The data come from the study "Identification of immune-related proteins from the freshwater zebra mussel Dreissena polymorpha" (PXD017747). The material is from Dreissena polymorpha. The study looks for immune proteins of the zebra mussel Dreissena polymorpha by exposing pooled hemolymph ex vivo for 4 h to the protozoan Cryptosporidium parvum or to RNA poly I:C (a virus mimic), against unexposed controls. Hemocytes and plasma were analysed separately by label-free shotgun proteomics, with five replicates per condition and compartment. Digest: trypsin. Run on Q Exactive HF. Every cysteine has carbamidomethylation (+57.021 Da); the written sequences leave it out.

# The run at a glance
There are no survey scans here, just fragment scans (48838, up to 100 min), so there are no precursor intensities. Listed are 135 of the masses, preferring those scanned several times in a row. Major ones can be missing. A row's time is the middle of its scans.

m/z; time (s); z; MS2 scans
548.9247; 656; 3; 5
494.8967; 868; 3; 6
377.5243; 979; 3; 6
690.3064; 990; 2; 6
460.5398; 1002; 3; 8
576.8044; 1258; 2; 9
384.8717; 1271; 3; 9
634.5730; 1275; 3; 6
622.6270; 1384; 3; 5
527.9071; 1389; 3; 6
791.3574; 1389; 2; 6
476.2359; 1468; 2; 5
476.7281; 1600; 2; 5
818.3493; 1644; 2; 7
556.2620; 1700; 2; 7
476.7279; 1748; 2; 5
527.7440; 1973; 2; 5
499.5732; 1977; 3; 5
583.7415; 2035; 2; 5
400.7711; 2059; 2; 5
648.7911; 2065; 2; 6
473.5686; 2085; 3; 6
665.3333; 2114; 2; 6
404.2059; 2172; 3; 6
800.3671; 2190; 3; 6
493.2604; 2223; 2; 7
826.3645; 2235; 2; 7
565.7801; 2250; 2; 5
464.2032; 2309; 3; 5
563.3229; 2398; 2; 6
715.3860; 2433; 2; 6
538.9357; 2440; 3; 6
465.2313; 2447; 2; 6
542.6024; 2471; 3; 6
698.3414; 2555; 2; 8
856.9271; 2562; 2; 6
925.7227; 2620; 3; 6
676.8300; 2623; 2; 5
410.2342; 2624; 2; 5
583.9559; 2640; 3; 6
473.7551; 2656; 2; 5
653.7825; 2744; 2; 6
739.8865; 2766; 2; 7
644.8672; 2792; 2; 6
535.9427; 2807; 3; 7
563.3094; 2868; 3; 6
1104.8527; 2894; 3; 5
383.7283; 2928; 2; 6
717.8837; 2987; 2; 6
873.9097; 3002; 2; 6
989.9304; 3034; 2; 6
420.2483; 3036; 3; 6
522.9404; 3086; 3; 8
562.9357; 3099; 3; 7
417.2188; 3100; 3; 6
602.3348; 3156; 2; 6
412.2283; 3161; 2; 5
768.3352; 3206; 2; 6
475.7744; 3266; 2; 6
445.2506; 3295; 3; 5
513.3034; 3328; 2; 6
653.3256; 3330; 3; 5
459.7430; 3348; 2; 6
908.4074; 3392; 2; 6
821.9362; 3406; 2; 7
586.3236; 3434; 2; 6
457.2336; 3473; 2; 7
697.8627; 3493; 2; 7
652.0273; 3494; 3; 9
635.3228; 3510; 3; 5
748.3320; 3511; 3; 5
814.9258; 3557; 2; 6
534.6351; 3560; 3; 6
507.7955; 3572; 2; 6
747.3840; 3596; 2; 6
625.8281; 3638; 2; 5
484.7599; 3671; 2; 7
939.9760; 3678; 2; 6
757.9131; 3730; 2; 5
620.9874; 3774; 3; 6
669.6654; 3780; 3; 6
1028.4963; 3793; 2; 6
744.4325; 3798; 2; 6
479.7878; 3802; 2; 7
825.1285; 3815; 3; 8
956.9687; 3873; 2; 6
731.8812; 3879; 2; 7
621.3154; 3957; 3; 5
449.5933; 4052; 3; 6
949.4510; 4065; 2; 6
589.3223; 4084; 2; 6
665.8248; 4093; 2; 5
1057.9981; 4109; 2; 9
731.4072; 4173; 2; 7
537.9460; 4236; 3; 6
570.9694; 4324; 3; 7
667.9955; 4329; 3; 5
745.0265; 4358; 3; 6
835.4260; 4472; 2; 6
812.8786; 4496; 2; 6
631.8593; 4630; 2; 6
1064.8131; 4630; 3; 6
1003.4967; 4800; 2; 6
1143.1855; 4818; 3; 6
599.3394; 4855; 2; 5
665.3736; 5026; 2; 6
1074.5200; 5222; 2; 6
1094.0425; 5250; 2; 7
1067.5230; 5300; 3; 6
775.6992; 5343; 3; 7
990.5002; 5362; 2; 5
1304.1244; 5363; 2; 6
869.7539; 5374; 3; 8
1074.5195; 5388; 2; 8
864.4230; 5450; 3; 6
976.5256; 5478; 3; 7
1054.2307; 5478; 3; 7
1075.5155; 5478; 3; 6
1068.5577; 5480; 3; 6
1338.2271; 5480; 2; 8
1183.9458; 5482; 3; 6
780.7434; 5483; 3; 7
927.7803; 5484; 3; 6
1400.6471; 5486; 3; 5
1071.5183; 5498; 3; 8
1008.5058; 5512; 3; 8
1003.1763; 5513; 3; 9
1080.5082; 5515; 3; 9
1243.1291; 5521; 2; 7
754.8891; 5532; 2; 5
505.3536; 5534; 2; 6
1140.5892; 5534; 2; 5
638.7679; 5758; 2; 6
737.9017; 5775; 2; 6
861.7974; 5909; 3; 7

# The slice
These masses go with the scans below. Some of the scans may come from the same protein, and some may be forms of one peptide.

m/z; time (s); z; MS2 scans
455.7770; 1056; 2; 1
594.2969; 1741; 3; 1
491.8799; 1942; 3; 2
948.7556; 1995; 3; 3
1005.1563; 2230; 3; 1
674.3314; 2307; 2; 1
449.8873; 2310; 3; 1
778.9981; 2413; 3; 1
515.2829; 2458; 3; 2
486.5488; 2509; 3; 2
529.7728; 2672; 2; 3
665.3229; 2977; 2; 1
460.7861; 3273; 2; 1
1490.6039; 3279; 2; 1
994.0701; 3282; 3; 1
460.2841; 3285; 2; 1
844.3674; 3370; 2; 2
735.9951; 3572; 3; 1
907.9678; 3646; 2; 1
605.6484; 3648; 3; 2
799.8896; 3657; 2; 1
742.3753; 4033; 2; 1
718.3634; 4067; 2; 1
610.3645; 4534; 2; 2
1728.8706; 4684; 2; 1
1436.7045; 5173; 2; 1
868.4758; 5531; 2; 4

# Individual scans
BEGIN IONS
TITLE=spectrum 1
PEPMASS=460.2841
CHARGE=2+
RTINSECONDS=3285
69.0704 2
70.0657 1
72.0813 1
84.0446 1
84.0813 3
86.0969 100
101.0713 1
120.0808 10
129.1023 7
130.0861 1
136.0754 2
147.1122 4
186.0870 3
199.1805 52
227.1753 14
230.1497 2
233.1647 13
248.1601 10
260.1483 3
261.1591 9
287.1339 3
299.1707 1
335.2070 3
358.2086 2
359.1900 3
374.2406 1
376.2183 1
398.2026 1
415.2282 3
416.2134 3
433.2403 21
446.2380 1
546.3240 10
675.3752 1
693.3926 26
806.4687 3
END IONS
Match: IIFIGQTK (85%); else LIFIGQTK (15%)
Mass alone cannot separate the I and L versions.
Annotated peaks (first sequence):
  86.0969 L/I immonium
  199.1805 a2
  693.3926 y6
  433.2403 y4
  227.1753 b2
  233.1647 int. IF-CO
  248.1601 y2
  546.3240 y5
  120.0808 F immonium
  261.1591 int. IF
  129.1023 y1-H2O
  147.1122 y1
  287.1339 int. GQT
  84.0813 K-NH3 immonium
  186.0870 int. GQ
  416.2134 y4-NH3
  415.2282 y4-H2O
  806.4687 y7
  359.1900 y3-NH3
  230.1497 y2-H2O
  358.2086 y3-H2O
  675.3752 y6-H2O
  101.0713 Q immonium
  446.2380 int. FIGQ
  299.1707 int. IGQ
  374.2406 b3
  84.0446 Q-NH3 immonium
  130.0861 y1-NH3
  376.2183 y3

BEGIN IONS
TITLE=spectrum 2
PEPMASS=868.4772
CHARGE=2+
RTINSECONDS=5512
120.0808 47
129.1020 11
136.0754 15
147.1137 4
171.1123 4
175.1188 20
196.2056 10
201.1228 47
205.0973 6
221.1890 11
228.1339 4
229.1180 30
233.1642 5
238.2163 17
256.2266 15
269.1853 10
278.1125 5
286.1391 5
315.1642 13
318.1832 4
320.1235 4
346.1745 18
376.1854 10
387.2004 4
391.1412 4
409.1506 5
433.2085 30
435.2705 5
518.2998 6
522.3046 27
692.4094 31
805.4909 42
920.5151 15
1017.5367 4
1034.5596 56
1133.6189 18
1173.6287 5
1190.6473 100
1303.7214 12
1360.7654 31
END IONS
Match: DLFGLGVNDLGISFLR (99%)
Annotated peaks:
  1190.6473 y11
  1034.5596 y9
  120.0808 F immonium
  201.1228 a2
  805.4909 y7
  692.4094 y6
  1360.7654 y13
  229.1180 b2
  433.2085 b4
  522.3046 y4
  175.1188 y1
  1133.6189 y10
  920.5151 y8
  1303.7214 y12
  376.1854 b3
  205.0973 int. FG
  286.1391 int. DLG
  1173.6287 y11-NH3
  435.2705 y3
  1017.5367 y9-NH3
  228.1339 int. GLG
  318.1832 int. LFG
  171.1123 int. GL

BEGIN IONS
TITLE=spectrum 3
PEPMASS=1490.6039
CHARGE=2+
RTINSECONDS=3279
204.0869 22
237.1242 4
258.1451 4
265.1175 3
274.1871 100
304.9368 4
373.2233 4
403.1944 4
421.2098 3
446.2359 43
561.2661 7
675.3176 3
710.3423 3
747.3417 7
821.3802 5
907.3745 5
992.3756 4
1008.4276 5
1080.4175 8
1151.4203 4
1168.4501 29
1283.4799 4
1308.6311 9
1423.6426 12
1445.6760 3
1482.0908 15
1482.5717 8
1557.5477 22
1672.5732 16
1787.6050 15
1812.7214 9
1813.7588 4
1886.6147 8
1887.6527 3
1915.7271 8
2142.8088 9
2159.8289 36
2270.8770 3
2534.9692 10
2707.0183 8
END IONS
Match: GVTYQSGQPFKDDCNDCTCWDGDVR (99%)
Annotated peaks:
  274.1871 y2
  446.2359 y4
  2159.8289 y17
  1168.4501 y9
  1557.5477 y12
  1672.5732 y13
  1787.6050 y14
  1482.0908 parent-NH3++
  1423.6426 b13
  2534.9692 b21
  2142.8088 y17-NH3
  1308.6311 b12
  1080.4175 y17++
  2707.0183 b23
  1915.7271 y15
  747.3417 y6
  561.2661 y5
  1008.4276 y8
  907.3745 y7
  821.3802 b8
  258.1451 b3
  1283.4799 y10
  403.1944 b4-H2O
  373.2233 int. PFK
  237.1242 int. TY-CO
  1151.4203 y9-NH3
  421.2098 b4
  265.1175 int. TY
  675.3176 b7-H2O
  2270.8770 y18-NH3

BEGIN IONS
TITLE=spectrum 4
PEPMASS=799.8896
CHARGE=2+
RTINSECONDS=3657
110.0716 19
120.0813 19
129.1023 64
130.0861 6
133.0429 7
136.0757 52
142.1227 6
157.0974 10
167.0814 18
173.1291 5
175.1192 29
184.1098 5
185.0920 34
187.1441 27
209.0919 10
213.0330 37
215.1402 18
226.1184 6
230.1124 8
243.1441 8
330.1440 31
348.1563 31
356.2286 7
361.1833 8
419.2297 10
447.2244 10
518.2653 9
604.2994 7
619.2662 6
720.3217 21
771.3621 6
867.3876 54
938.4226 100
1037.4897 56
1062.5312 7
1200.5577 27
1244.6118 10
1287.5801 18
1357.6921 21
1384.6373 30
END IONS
Match: ITPSYVAFTEEGER (99%)
Annotated peaks:
  938.4226 y8
  1037.4897 y9
  867.3876 y7
  136.0757 Y immonium
  185.0920 int. PS
  330.1440 int. PSY-H2O
  348.1563 int. PSY
  1384.6373 y12
  175.1192 y1
  187.1441 a2
  1200.5577 y10
  720.3217 y6
  120.0813 F immonium
  1287.5801 y11
  215.1402 b2
  167.0814 int. PS-H2O
  157.0974 int. PS-CO
  419.2297 int. VAFT
  447.2244 int. PSYV
  518.2653 int. PSYVA
  361.1833 y3
  619.2662 y5

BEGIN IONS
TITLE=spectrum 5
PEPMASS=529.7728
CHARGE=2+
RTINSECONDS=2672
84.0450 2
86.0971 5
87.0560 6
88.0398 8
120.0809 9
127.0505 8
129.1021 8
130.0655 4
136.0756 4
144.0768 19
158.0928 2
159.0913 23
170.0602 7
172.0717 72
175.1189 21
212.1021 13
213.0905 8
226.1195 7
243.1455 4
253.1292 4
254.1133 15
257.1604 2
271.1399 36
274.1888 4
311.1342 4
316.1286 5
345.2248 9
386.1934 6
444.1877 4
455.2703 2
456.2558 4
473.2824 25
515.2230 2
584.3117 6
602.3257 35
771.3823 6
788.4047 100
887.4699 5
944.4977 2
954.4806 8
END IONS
Match: NGVWEQAVR (99%)
Annotated peaks:
  788.4047 y6
  172.0717 b2
  271.1399 b3
  602.3257 y5
  473.2824 y4
  159.0913 W immonium
  175.1189 y1
  144.0768 a2
  254.1133 b3-NH3
  345.2248 y3
  87.0560 a1
  386.1934 y6-NH3++
  771.3823 y6-NH3
  584.3117 y5-H2O
  316.1286 int. WE
  887.4699 y7
  456.2558 y4-NH3
  444.1877 int. WEQ
  243.1455 a3
  274.1888 y2
  253.1292 b3-H2O
  158.0928 y1-NH3
  515.2230 int. WEQA
  257.1604 y2-NH3
  455.2703 y4-H2O
  944.4977 y8
  84.0450 E-H2O immonium

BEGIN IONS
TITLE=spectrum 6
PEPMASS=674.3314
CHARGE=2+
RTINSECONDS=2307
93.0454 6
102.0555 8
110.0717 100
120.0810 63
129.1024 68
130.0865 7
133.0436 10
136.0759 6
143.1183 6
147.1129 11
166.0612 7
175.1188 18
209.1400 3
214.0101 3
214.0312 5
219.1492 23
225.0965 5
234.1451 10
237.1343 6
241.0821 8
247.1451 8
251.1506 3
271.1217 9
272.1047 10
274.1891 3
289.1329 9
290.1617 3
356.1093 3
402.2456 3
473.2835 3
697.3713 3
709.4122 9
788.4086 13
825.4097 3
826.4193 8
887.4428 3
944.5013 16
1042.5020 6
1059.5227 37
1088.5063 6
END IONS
Relative to scan 5, this peptide measures about 289.12 Da heavier. Shared peaks include that scan's y1, y2, y4, y6 and y8.
Match: CKN(deam)GVWEQAVR (98%)
Annotated peaks:
  1059.5227 y9
  175.1188 y1
  944.5013 y8
  788.4086 y6
  133.0436 a1
  272.1047 b2-NH3
  271.1217 b2-H2O
  289.1329 b2
  102.0555 E immonium
  1042.5020 y9-NH3
  274.1891 y2
  473.2835 y4

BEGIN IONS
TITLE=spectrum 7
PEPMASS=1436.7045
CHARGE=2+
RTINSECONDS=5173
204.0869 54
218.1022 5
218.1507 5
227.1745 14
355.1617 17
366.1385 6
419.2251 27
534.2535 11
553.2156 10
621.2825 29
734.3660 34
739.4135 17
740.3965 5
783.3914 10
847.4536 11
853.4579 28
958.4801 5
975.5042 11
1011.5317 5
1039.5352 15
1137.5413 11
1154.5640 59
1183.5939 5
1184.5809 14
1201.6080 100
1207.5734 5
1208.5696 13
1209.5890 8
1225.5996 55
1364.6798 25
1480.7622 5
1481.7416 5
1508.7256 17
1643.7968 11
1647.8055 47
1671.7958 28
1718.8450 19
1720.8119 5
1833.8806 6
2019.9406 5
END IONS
Match: LLIFDHNWDAPWYPEQILSDSNAK (99%)
Annotated peaks:
  1201.6080 y11
  1154.5640 b9
  1225.5996 b10
  1647.8055 y14
  734.3660 y7
  621.2825 y6
  1671.7958 b13
  853.4579 b7
  419.2251 y4
  1364.6798 y12
  1718.8450 y15
  739.4135 b6
  1508.7256 b12
  355.1617 int. PEQ
  1039.5352 b8
  1184.5809 y11-NH3
  227.1745 b2
  1208.5696 b10-NH3
  1643.7968 a13
  534.2535 y5
  975.5042 y9
  847.4536 y8
  1137.5413 b9-NH3
  553.2156 int. DHNW
  1833.8806 y16
  218.1507 y2
  2019.9406 y17
  1183.5939 y11-H2O
  1207.5734 b10-H2O
  958.4801 y9-NH3

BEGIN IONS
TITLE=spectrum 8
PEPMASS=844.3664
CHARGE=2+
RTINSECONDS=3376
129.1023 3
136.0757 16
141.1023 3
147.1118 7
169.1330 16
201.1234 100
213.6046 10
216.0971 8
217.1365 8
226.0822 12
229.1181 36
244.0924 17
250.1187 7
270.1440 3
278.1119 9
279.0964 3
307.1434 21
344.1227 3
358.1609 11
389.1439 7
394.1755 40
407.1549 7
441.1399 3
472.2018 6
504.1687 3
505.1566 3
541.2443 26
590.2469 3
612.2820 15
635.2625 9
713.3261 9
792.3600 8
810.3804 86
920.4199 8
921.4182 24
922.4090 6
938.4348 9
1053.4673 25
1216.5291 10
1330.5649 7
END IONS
Match: DIENYDQPTAFSCK (99%)
Annotated peaks:
  201.1234 a2
  810.3804 y7
  394.1755 y3
  229.1181 b2
  541.2443 y4
  1053.4673 y9
  921.4182 y8-NH3
  307.1434 y2
  244.0924 int. EN
  136.0757 Y immonium
  612.2820 y5
  226.0822 int. EN-H2O
  358.1609 b3
  1216.5291 y10
  278.1119 int. NY
  713.3261 y6
  938.4348 y8
  635.2625 b5
  216.0971 int. EN-CO
  920.4199 y8-H2O
  407.1549 int. ENY
  250.1187 int. NY-CO
  147.1118 y1
  389.1439 int. ENY-H2O
  1330.5649 y11
  472.2018 b4
  279.0964 int. YD
  270.1440 int. PTA
  129.1023 y1-H2O

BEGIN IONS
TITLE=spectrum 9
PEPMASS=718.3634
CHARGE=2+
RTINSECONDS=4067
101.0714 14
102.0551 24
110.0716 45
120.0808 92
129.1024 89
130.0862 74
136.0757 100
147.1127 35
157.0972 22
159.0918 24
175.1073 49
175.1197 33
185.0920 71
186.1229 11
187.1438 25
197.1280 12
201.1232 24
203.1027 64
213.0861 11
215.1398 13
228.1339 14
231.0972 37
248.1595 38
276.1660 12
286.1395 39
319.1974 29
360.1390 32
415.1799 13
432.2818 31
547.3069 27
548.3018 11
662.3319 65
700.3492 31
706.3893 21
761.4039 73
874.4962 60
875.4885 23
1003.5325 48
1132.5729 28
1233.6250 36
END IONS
Match: TTTEELVDDLATK (99%)
Annotated peaks:
  129.1024 y1-H2O
  130.0862 y1-NH3
  761.4039 y7
  185.0920 b2-H2O
  662.3319 y6
  203.1027 b2
  874.4962 y8
  175.1073 a2
  1003.5325 y9
  286.1395 b3-H2O
  248.1595 y2
  231.0972 int. TE
  1233.6250 y11
  147.1127 y1
  360.1390 int. TEE
  432.2818 y4
  319.1974 y3
  1132.5729 y10
  547.3069 y5
  102.0551 E immonium
  415.1799 b4-H2O
  213.0861 int. TE-H2O

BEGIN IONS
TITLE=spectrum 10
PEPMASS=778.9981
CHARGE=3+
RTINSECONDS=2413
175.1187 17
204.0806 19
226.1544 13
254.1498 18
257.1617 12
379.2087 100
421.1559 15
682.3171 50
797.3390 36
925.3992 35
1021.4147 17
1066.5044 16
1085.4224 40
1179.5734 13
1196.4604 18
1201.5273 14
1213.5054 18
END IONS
Match: CASKPCYPGVQCQDTSDGFR at M+2 (90%)
Annotated peaks:
  379.2087 y3
  682.3171 y6
  1085.4224 y9
  797.3390 y7
  925.3992 y8
  204.0806 a2
  1196.4604 y10-NH3
  254.1498 int. PGV
  1213.5054 y10
  1021.4147 b9
  175.1187 y1
  421.1559 int. PCY
  226.1544 int. KP

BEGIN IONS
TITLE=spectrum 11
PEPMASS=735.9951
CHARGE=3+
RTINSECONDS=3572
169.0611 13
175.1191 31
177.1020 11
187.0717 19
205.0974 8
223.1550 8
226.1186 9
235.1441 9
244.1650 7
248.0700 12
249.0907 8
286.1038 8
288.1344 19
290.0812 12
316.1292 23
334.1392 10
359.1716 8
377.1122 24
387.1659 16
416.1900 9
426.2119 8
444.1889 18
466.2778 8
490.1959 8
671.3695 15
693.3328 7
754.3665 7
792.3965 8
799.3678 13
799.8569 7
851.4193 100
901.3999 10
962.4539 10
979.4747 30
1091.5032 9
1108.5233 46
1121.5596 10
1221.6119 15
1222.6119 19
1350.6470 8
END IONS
Match: EGFAGFSCEIEQPCQYKGV (99%)
Annotated peaks:
  851.4193 y7
  1108.5233 y9
  979.4747 y8
  316.1292 b3-H2O
  187.0717 b2
  1222.6119 y10 iso1
  444.1889 b5-H2O
  387.1659 b4-H2O
  1221.6119 y10
  169.0611 b2-H2O
  799.3678 y13++
  290.0812 int. CE
  248.0700 int. SC
  177.1020 int. GF-CO
  334.1392 b3
  962.4539 y8-NH3
  901.3999 y15++
  1091.5032 y9-NH3
  226.1186 int. QP
  205.0974 int. GF
  466.2778 y4
  426.2119 y7++
  1350.6470 y11
  754.3665 y6

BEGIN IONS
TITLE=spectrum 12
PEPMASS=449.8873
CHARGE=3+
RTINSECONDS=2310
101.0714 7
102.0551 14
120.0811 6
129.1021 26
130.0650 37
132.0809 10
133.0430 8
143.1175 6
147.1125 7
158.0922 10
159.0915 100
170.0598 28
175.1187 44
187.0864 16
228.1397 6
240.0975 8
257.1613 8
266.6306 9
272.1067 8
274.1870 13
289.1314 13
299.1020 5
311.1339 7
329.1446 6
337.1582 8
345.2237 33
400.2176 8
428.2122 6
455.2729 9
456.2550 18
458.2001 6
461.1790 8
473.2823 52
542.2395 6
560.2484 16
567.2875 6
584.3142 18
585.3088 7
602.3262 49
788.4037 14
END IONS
Same neutral mass as scan 6, at another charge and at about the same time. Recurring here: scan 6's b2, y1, y2, y4 and y6.
Match: CKN(deam)GVWEQAVR (95%)
Annotated peaks:
  159.0915 W immonium
  473.2823 y4
  602.3262 y5
  175.1187 y1
  345.2237 y3
  584.3142 y5-H2O
  456.2550 y4-NH3
  560.2484 b5
  788.4037 y6
  102.0551 E immonium
  274.1870 y2
  289.1314 b2
  158.0922 y1-NH3
  455.2729 y4-H2O
  133.0430 a1
  461.1790 b4
  400.2176 int. KN(deam)GV
  257.1613 y2-NH3
  272.1067 b2-NH3
  311.1339 int. EQA-H2O
  101.0714 Q immonium
  458.2001 int. N(deam)GVW
  542.2395 b5-H2O
  329.1446 int. EQA
  428.2122 int. EQAV

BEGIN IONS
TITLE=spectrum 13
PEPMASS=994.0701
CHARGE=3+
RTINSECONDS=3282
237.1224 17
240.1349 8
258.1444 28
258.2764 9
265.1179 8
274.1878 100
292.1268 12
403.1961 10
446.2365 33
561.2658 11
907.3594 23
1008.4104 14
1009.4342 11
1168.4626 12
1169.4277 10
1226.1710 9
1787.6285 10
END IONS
Same neutral mass as scan 3, in a different charge state and at about the same time. Shared peaks include scan 3's b3, y2, y4, y5, y7, y8, y9 and y14.
Match: GVTYQSGQPFKDDCNDCTCWDGDVR (90%)
Annotated peaks:
  274.1878 y2
  446.2365 y4
  258.1444 b3
  907.3594 y7
  237.1224 int. TY-CO
  1008.4104 y8
  1168.4626 y9
  561.2658 y5
  1787.6285 y14
  403.1961 b4-H2O
  265.1179 int. TY
  240.1349 b3-H2O

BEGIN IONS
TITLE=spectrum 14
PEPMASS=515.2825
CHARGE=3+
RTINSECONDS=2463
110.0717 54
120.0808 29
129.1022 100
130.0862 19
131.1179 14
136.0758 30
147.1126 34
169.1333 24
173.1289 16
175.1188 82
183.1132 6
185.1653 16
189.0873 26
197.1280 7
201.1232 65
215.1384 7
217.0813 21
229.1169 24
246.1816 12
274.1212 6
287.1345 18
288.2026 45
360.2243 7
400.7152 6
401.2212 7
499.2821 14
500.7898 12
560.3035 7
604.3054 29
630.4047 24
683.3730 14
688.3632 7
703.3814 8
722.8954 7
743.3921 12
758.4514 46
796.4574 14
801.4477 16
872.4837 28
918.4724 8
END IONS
Match: VEDSLKAIQAENVK (99%)
Annotated peaks:
  129.1022 y1-H2O
  201.1232 a2
  147.1126 y1
  872.4837 y8
  229.1169 b2
  130.0862 y1-NH3
  801.4477 y7
  743.3921 b7
  246.1816 y2
  500.7898 y9++
  688.3632 y6
  360.2243 y3
  560.3035 y5

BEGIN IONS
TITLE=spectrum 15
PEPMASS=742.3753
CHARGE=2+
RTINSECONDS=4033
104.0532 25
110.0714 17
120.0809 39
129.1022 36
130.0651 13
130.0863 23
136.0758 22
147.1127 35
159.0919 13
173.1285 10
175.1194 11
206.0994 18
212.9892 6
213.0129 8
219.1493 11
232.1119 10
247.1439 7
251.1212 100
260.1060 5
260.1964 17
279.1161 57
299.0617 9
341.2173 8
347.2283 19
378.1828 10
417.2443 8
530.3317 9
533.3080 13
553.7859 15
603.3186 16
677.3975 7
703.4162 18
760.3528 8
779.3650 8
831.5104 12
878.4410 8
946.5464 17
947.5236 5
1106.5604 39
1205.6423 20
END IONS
Match: MFVCDKGLWSLK (99%)
Annotated peaks:
  251.1212 a2
  279.1161 b2
  120.0809 F immonium
  1106.5604 y9
  129.1022 y1-H2O
  147.1127 y1
  104.0532 M immonium
  130.0863 y1-NH3
  1205.6423 y10
  347.2283 y3
  703.4162 y6
  260.1964 y2
  946.5464 y8
  603.3186 y10++
  553.7859 y9++
  533.3080 y4
  159.0919 W immonium
  831.5104 y7
  219.1493 int. FV-CO
  232.1119 int. VC-CO
  378.1828 b3
  247.1439 int. FV
  260.1060 int. VC

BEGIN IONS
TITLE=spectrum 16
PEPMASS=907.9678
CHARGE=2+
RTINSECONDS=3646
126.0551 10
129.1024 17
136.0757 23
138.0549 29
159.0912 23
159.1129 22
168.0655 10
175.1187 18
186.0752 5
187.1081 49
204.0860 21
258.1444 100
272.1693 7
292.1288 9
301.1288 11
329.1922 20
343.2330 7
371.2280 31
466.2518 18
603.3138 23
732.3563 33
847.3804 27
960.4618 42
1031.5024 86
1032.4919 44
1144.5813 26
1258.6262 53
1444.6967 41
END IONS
Match: SVALWNIALDEHHGPR (99%)
Annotated peaks:
  258.1444 b3
  1031.5024 y9
  1258.6262 y11
  187.1081 b2
  960.4618 y8
  1444.6967 y12
  732.3563 y6
  371.2280 b4
  847.3804 y7
  1144.5813 y10
  603.3138 y5
  159.0912 W immonium
  159.1129 a2
  329.1922 y3
  175.1187 y1
  466.2518 y4
  301.1288 int. WN
  343.2330 a4
  272.1693 y2

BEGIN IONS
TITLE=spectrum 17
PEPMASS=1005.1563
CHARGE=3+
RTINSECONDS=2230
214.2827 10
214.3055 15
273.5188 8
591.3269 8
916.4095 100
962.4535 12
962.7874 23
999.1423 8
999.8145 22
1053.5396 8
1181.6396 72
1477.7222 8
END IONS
Match: unknown

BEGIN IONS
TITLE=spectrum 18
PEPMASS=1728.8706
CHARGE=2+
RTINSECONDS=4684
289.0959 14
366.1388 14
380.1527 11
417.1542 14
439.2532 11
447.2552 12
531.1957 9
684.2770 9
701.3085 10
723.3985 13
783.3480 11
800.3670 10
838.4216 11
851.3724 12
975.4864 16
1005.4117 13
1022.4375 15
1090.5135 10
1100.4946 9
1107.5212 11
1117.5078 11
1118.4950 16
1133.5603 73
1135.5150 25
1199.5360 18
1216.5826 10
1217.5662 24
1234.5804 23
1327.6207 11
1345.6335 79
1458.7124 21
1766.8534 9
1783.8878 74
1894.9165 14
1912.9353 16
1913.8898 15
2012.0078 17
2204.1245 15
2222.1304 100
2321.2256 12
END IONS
Match: YASICQQNGLVPIVEPEVLPDGTHDLYTAQK at M+1 (90%)
Annotated peaks:
  2222.1304 y20
  1345.6335 y12
  1783.8878 y16
  1133.5603 y10
  1135.5150 b10
  1217.5662 b11-NH3
  1234.5804 b11
  1458.7124 y13
  2012.0078 y18
  975.4864 y8
  1912.9353 y17
  1118.4950 b10-NH3
  1022.4375 b9
  2204.1245 y20-H2O
  417.1542 int. CQQ
  1894.9165 y17-H2O
  289.0959 int. CQ
  1005.4117 b9-NH3
  723.3985 y6
  447.2552 y4
  2321.2256 y21
  851.3724 b7
  1117.5078 b10-H2O
  838.4216 y7
  1327.6207 y12-H2O
  1107.5212 a10
  439.2532 int. PIVE
  1216.5826 b11-H2O
  531.1957 int. CQQN
  1766.8534 y16-NH3

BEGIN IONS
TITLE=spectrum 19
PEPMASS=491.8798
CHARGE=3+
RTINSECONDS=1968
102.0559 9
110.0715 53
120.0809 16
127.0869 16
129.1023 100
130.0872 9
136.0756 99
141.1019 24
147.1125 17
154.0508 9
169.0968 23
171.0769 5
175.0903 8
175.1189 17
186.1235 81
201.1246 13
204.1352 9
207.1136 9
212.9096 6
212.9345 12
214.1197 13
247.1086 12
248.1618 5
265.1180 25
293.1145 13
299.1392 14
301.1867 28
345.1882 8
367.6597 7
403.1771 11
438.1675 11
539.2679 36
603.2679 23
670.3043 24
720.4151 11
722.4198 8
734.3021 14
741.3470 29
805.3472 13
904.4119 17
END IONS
Match: NVEYYAMGHM(ox)SR (90%)
Annotated peaks:
  136.0756 Y immonium
  186.1235 a2
  110.0715 H immonium
  539.2679 y5-CH4SO
  741.3470 y7-CH4SO
  265.1180 y4-NH3++
  603.2679 y5
  904.4119 y8-CH4SO
  175.1189 y1
  734.3021 y6
  293.1145 int. EY
  214.1197 b2
  805.3472 y7
  403.1771 y7++
  102.0559 E immonium
  345.1882 y3-CH4SO
  367.6597 y6++

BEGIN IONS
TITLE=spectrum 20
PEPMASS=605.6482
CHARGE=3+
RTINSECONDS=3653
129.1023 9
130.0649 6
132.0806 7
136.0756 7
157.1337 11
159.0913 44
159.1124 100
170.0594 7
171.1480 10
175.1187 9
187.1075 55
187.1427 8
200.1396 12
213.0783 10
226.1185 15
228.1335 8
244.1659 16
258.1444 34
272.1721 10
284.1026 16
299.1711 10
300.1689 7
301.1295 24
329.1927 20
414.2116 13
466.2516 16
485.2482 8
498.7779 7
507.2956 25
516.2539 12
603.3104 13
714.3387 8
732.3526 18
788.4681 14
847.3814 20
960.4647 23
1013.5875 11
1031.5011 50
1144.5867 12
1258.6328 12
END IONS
The same neutral mass as scan 16, at another charge and at about the same time. The peaks in common include that scan's y4, y5, y6, y7, y8, y9, y10 and y11.
Match: SVALWNIALDEHHGPR (99%)
Annotated peaks:
  159.1124 a2
  187.1075 b2
  1031.5011 y9
  159.0913 W immonium
  258.1444 b3
  301.1295 int. WN
  960.4647 y8
  329.1927 y3
  847.3814 y7
  732.3526 y6
  466.2516 y4
  603.3104 y5
  414.2116 int. LWN
  200.1396 int. NI-CO
  1144.5867 y10
  1258.6328 y11
  516.2539 y9++
  299.1711 int. NIA
  272.1721 y2
  175.1187 y1
  714.3387 y6-H2O
  228.1335 int. NI
  485.2482 int. ALWN
  300.1689 int. LW

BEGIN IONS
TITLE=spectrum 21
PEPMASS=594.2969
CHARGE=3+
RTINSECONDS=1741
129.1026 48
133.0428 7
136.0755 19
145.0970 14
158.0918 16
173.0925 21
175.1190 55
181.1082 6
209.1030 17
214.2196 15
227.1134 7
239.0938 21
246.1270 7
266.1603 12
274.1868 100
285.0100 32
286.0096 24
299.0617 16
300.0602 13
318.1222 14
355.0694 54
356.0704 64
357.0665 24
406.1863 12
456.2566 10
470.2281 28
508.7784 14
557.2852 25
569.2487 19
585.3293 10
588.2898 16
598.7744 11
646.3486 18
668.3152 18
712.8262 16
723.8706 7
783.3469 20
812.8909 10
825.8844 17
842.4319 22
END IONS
Match: ISRVEAADRDVYACR (75%)
Annotated peaks:
  175.1190 y1
  470.2281 y7++
  557.2852 b10++
  842.4319 b8
  783.3469 y6
  569.2487 y4
  136.0755 Y immonium
  668.3152 y5
  825.8844 y14-NH3++
  158.0918 y1-NH3
  712.8262 y12++
  588.2898 parent-H2O+++
  318.1222 y2-NH3
  406.1863 y3
  598.7744 y10++
  456.2566 int. RVEA
  585.3293 b5
  133.0428 C(cam) immonium
  723.8706 b13++

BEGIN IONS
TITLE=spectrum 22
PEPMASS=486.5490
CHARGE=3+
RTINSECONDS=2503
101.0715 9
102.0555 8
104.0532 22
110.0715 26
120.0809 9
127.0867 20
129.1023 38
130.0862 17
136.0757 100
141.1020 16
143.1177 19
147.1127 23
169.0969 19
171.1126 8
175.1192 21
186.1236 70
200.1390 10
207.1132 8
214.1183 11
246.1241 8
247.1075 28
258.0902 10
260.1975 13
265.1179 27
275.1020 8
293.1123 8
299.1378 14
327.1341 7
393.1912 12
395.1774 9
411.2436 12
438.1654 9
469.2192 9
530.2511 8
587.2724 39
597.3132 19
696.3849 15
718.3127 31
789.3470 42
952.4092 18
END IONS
Compared with scan 19, this peptide measures about 15.99 Da lighter. Shared peaks include scan 19's b2 and y1. Moved by the same mass, divided by the ion's charge: that scan's y5 to 587.2724, y6 to 718.3127, y7 to 789.3470, y7++ to 395.1774.
Match: NVEYYAMGHMSR (99%)
Annotated peaks:
  136.0757 Y immonium
  186.1236 a2
  789.3470 y7
  587.2724 y5
  718.3127 y6
  265.1179 int. EY-CO
  110.0715 H immonium
  104.0532 M immonium
  175.1192 y1
  952.4092 y8
  299.1378 int. YY-CO
  393.1912 y3
  214.1183 b2
  395.1774 y7++
  530.2511 y4
  293.1123 int. EY
  275.1020 int. EY-H2O
  102.0555 E immonium
  327.1341 int. YY

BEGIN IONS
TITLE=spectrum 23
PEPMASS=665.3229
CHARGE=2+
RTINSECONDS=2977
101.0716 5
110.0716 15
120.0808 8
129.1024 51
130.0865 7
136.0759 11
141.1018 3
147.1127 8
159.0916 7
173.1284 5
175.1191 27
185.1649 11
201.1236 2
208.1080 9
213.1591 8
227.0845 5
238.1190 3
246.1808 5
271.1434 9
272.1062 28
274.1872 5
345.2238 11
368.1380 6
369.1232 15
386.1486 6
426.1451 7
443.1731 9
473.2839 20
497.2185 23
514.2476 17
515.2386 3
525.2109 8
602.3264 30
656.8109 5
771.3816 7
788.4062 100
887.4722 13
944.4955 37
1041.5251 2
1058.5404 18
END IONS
Match: unassigned

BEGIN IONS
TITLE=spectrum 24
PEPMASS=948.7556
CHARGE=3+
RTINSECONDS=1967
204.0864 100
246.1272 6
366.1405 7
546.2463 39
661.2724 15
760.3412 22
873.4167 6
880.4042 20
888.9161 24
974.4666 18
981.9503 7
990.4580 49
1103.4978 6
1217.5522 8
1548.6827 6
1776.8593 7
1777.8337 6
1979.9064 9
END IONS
Match: unassigned

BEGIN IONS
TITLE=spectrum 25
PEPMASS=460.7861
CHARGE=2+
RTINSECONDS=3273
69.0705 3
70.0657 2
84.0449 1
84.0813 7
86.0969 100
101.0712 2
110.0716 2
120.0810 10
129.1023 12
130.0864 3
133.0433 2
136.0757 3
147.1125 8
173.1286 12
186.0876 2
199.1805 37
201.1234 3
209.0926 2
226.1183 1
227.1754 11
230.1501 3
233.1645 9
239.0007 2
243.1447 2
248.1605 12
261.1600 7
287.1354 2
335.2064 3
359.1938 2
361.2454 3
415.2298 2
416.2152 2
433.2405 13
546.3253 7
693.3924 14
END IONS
Match: IIFIGQTK at M+1 (99%)
Annotated peaks:
  86.0969 L/I immonium
  199.1805 a2
  693.3924 y6
  433.2405 y4
  248.1605 y2
  129.1023 y1-H2O
  227.1754 b2
  120.0810 F immonium
  233.1645 int. IF-CO
  147.1125 y1
  84.0813 K-NH3 immonium
  261.1600 int. IF
  546.3253 y5
  130.0864 y1-NH3
  230.1501 y2-H2O
  101.0712 Q immonium
  359.1938 y3-NH3
  416.2152 y4-NH3
  186.0876 int. GQ
  415.2298 y4-H2O
  287.1354 int. GQT
  84.0449 Q-NH3 immonium

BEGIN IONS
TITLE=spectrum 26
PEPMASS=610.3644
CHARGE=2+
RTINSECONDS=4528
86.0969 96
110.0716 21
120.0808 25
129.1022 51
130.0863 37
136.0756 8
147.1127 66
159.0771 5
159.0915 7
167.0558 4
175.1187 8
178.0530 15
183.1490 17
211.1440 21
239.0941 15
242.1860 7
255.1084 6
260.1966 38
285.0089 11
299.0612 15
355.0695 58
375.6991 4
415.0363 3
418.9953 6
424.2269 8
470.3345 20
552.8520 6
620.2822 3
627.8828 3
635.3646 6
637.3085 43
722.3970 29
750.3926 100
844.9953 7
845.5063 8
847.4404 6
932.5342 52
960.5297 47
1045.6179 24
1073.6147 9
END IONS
Match: DRAFFIPIIK (99%)
Annotated peaks:
  750.3926 b6
  86.0969 L/I immonium
  147.1127 y1
  932.5342 a8
  129.1022 y1-H2O
  960.5297 b8
  637.3085 b5
  260.1966 y2
  130.0863 y1-NH3
  722.3970 a6
  120.0808 F immonium
  1045.6179 a9
  211.1440 int. IP
  470.3345 y4
  183.1490 int. IP-CO
  1073.6147 b9
  424.2269 b7++
  242.1860 y2-H2O
  847.4404 b7
  255.1084 b2-NH3
  552.8520 y9++
  375.6991 b6++
  620.2822 b5-NH3

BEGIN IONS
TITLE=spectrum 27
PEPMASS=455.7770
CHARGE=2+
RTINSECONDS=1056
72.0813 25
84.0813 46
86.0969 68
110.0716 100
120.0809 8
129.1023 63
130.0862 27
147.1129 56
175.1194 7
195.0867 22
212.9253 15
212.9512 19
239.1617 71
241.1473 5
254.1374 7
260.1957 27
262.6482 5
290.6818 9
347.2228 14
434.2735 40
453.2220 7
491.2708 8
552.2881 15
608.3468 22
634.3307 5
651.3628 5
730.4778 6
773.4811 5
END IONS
Match: HGSK(carb)VVIK (85%)
Annotated peaks:
  110.0716 H immonium
  86.0969 L/I immonium
  129.1023 y1-H2O
  147.1129 y1
  84.0813 K-NH3 immonium
  260.1957 y2
  130.0862 y1-NH3
  72.0813 V immonium
  195.0867 b2
  552.2881 b5
  453.2220 b4
  651.3628 b6
  773.4811 y7
  634.3307 b6-NH3

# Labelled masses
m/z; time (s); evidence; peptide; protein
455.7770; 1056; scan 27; HGSK(carb)VVIK; Sushi, von Willebrand factor type A, EGF and pentraxin domain-containing protein 1 (A0A9D4J685)
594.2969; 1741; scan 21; ISRVEAADRDVYACR (uncertain); -
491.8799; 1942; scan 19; NVEYYAMGHM(ox)SR; Glucosylceramidase (A0A9D4BLY6)
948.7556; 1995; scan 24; unassigned; -
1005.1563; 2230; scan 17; unassigned; -
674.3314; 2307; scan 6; CKN(deam)GVWEQAVR; Sushi, von Willebrand factor type A, EGF and pentraxin domain-containing protein 1 (A0A9D4J685)
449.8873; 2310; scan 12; CKN(deam)GVWEQAVR; Sushi, von Willebrand factor type A, EGF and pentraxin domain-containing protein 1 (A0A9D4J685)
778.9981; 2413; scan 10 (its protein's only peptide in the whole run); CASKPCYPGVQCQDTSDGFR at M+2; Thrombospondin (A0A9D4QLI8) (rests on one peptide)
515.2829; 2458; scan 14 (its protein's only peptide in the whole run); VEDSLKAIQAENVK; Uncharacterized protein (A0A9D4GIL1) (rests on one peptide)
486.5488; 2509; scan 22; NVEYYAMGHMSR; Glucosylceramidase (A0A9D4BLY6)
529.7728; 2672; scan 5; NGVWEQAVR; Sushi, von Willebrand factor type A, EGF and pentraxin domain-containing protein 1 (A0A9D4J685)
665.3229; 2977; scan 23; unassigned; -
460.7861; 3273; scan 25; IIFIGQTK at M+1; Glucosylceramidase (A0A9D4BLY6)
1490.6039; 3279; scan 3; GVTYQSGQPFKDDCNDCTCWDGDVR; Sushi, von Willebrand factor type A, EGF and pentraxin domain-containing protein 1 (A0A9D4J685)
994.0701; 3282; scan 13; GVTYQSGQPFKDDCNDCTCWDGDVR; Sushi, von Willebrand factor type A, EGF and pentraxin domain-containing protein 1 (A0A9D4J685)
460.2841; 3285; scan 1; IIFIGQTK; Glucosylceramidase (A0A9D4BLY6)
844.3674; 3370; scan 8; DIENYDQPTAFSCK; Sushi, von Willebrand factor type A, EGF and pentraxin domain-containing protein 1 (A0A9D4J685)
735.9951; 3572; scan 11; EGFAGFSCEIEQPCQYKGV; Sushi, von Willebrand factor type A, EGF and pentraxin domain-containing protein 1 (A0A9D4J685)
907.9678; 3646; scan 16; SVALWNIALDEHHGPR; Glucosylceramidase (A0A9D4BLY6)
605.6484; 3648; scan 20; SVALWNIALDEHHGPR; Glucosylceramidase (A0A9D4BLY6)
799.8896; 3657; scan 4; ITPSYVAFTEEGER; Uncharacterized protein (A0A9D4FP92)
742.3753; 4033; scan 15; MFVCDKGLWSLK; Sushi, von Willebrand factor type A, EGF and pentraxin domain-containing protein 1 (A0A9D4J685)
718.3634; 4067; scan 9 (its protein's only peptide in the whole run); TTTEELVDDLATK; Phytanoyl-CoA dioxygenase (A0A9D4QY18) (rests on one peptide)
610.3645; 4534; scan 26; DRAFFIPIIK; Glucosylceramidase (A0A9D4BLY6)
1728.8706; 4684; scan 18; YASICQQNGLVPIVEPEVLPDGTHDLYTAQK at M+1; Fructose-bisphosphate aldolase (A0A9D4NAD7)
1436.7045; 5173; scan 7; LLIFDHNWDAPWYPEQILSDSNAK; Glucosylceramidase (A0A9D4BLY6)
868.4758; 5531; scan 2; DLFGLGVNDLGISFLR; Glucosylceramidase (A0A9D4BLY6)

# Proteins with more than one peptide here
- Scans 1, 2, 7, 16, 19, 20, 22, 25 and 26: 6 peptides of Glucosylceramidase (DPMN_085471, A0A9D4BLY6). These scans cover residues 98-113, 150-159, 267-290, 344-351, 356-371 and 395-406 of its 430 residues.
- Scans 3, 5, 6, 8, 11, 12, 13, 15 and 27: 7 peptides of Sushi, von Willebrand factor type A, EGF and pentraxin domain-containing protein 1 (DPMN_153624, A0A9D4J685). These scans cover residues 531-538, 701-711, 753-766, 1042-1053, 1131-1149 and 1265-1289 of its 1313 residues.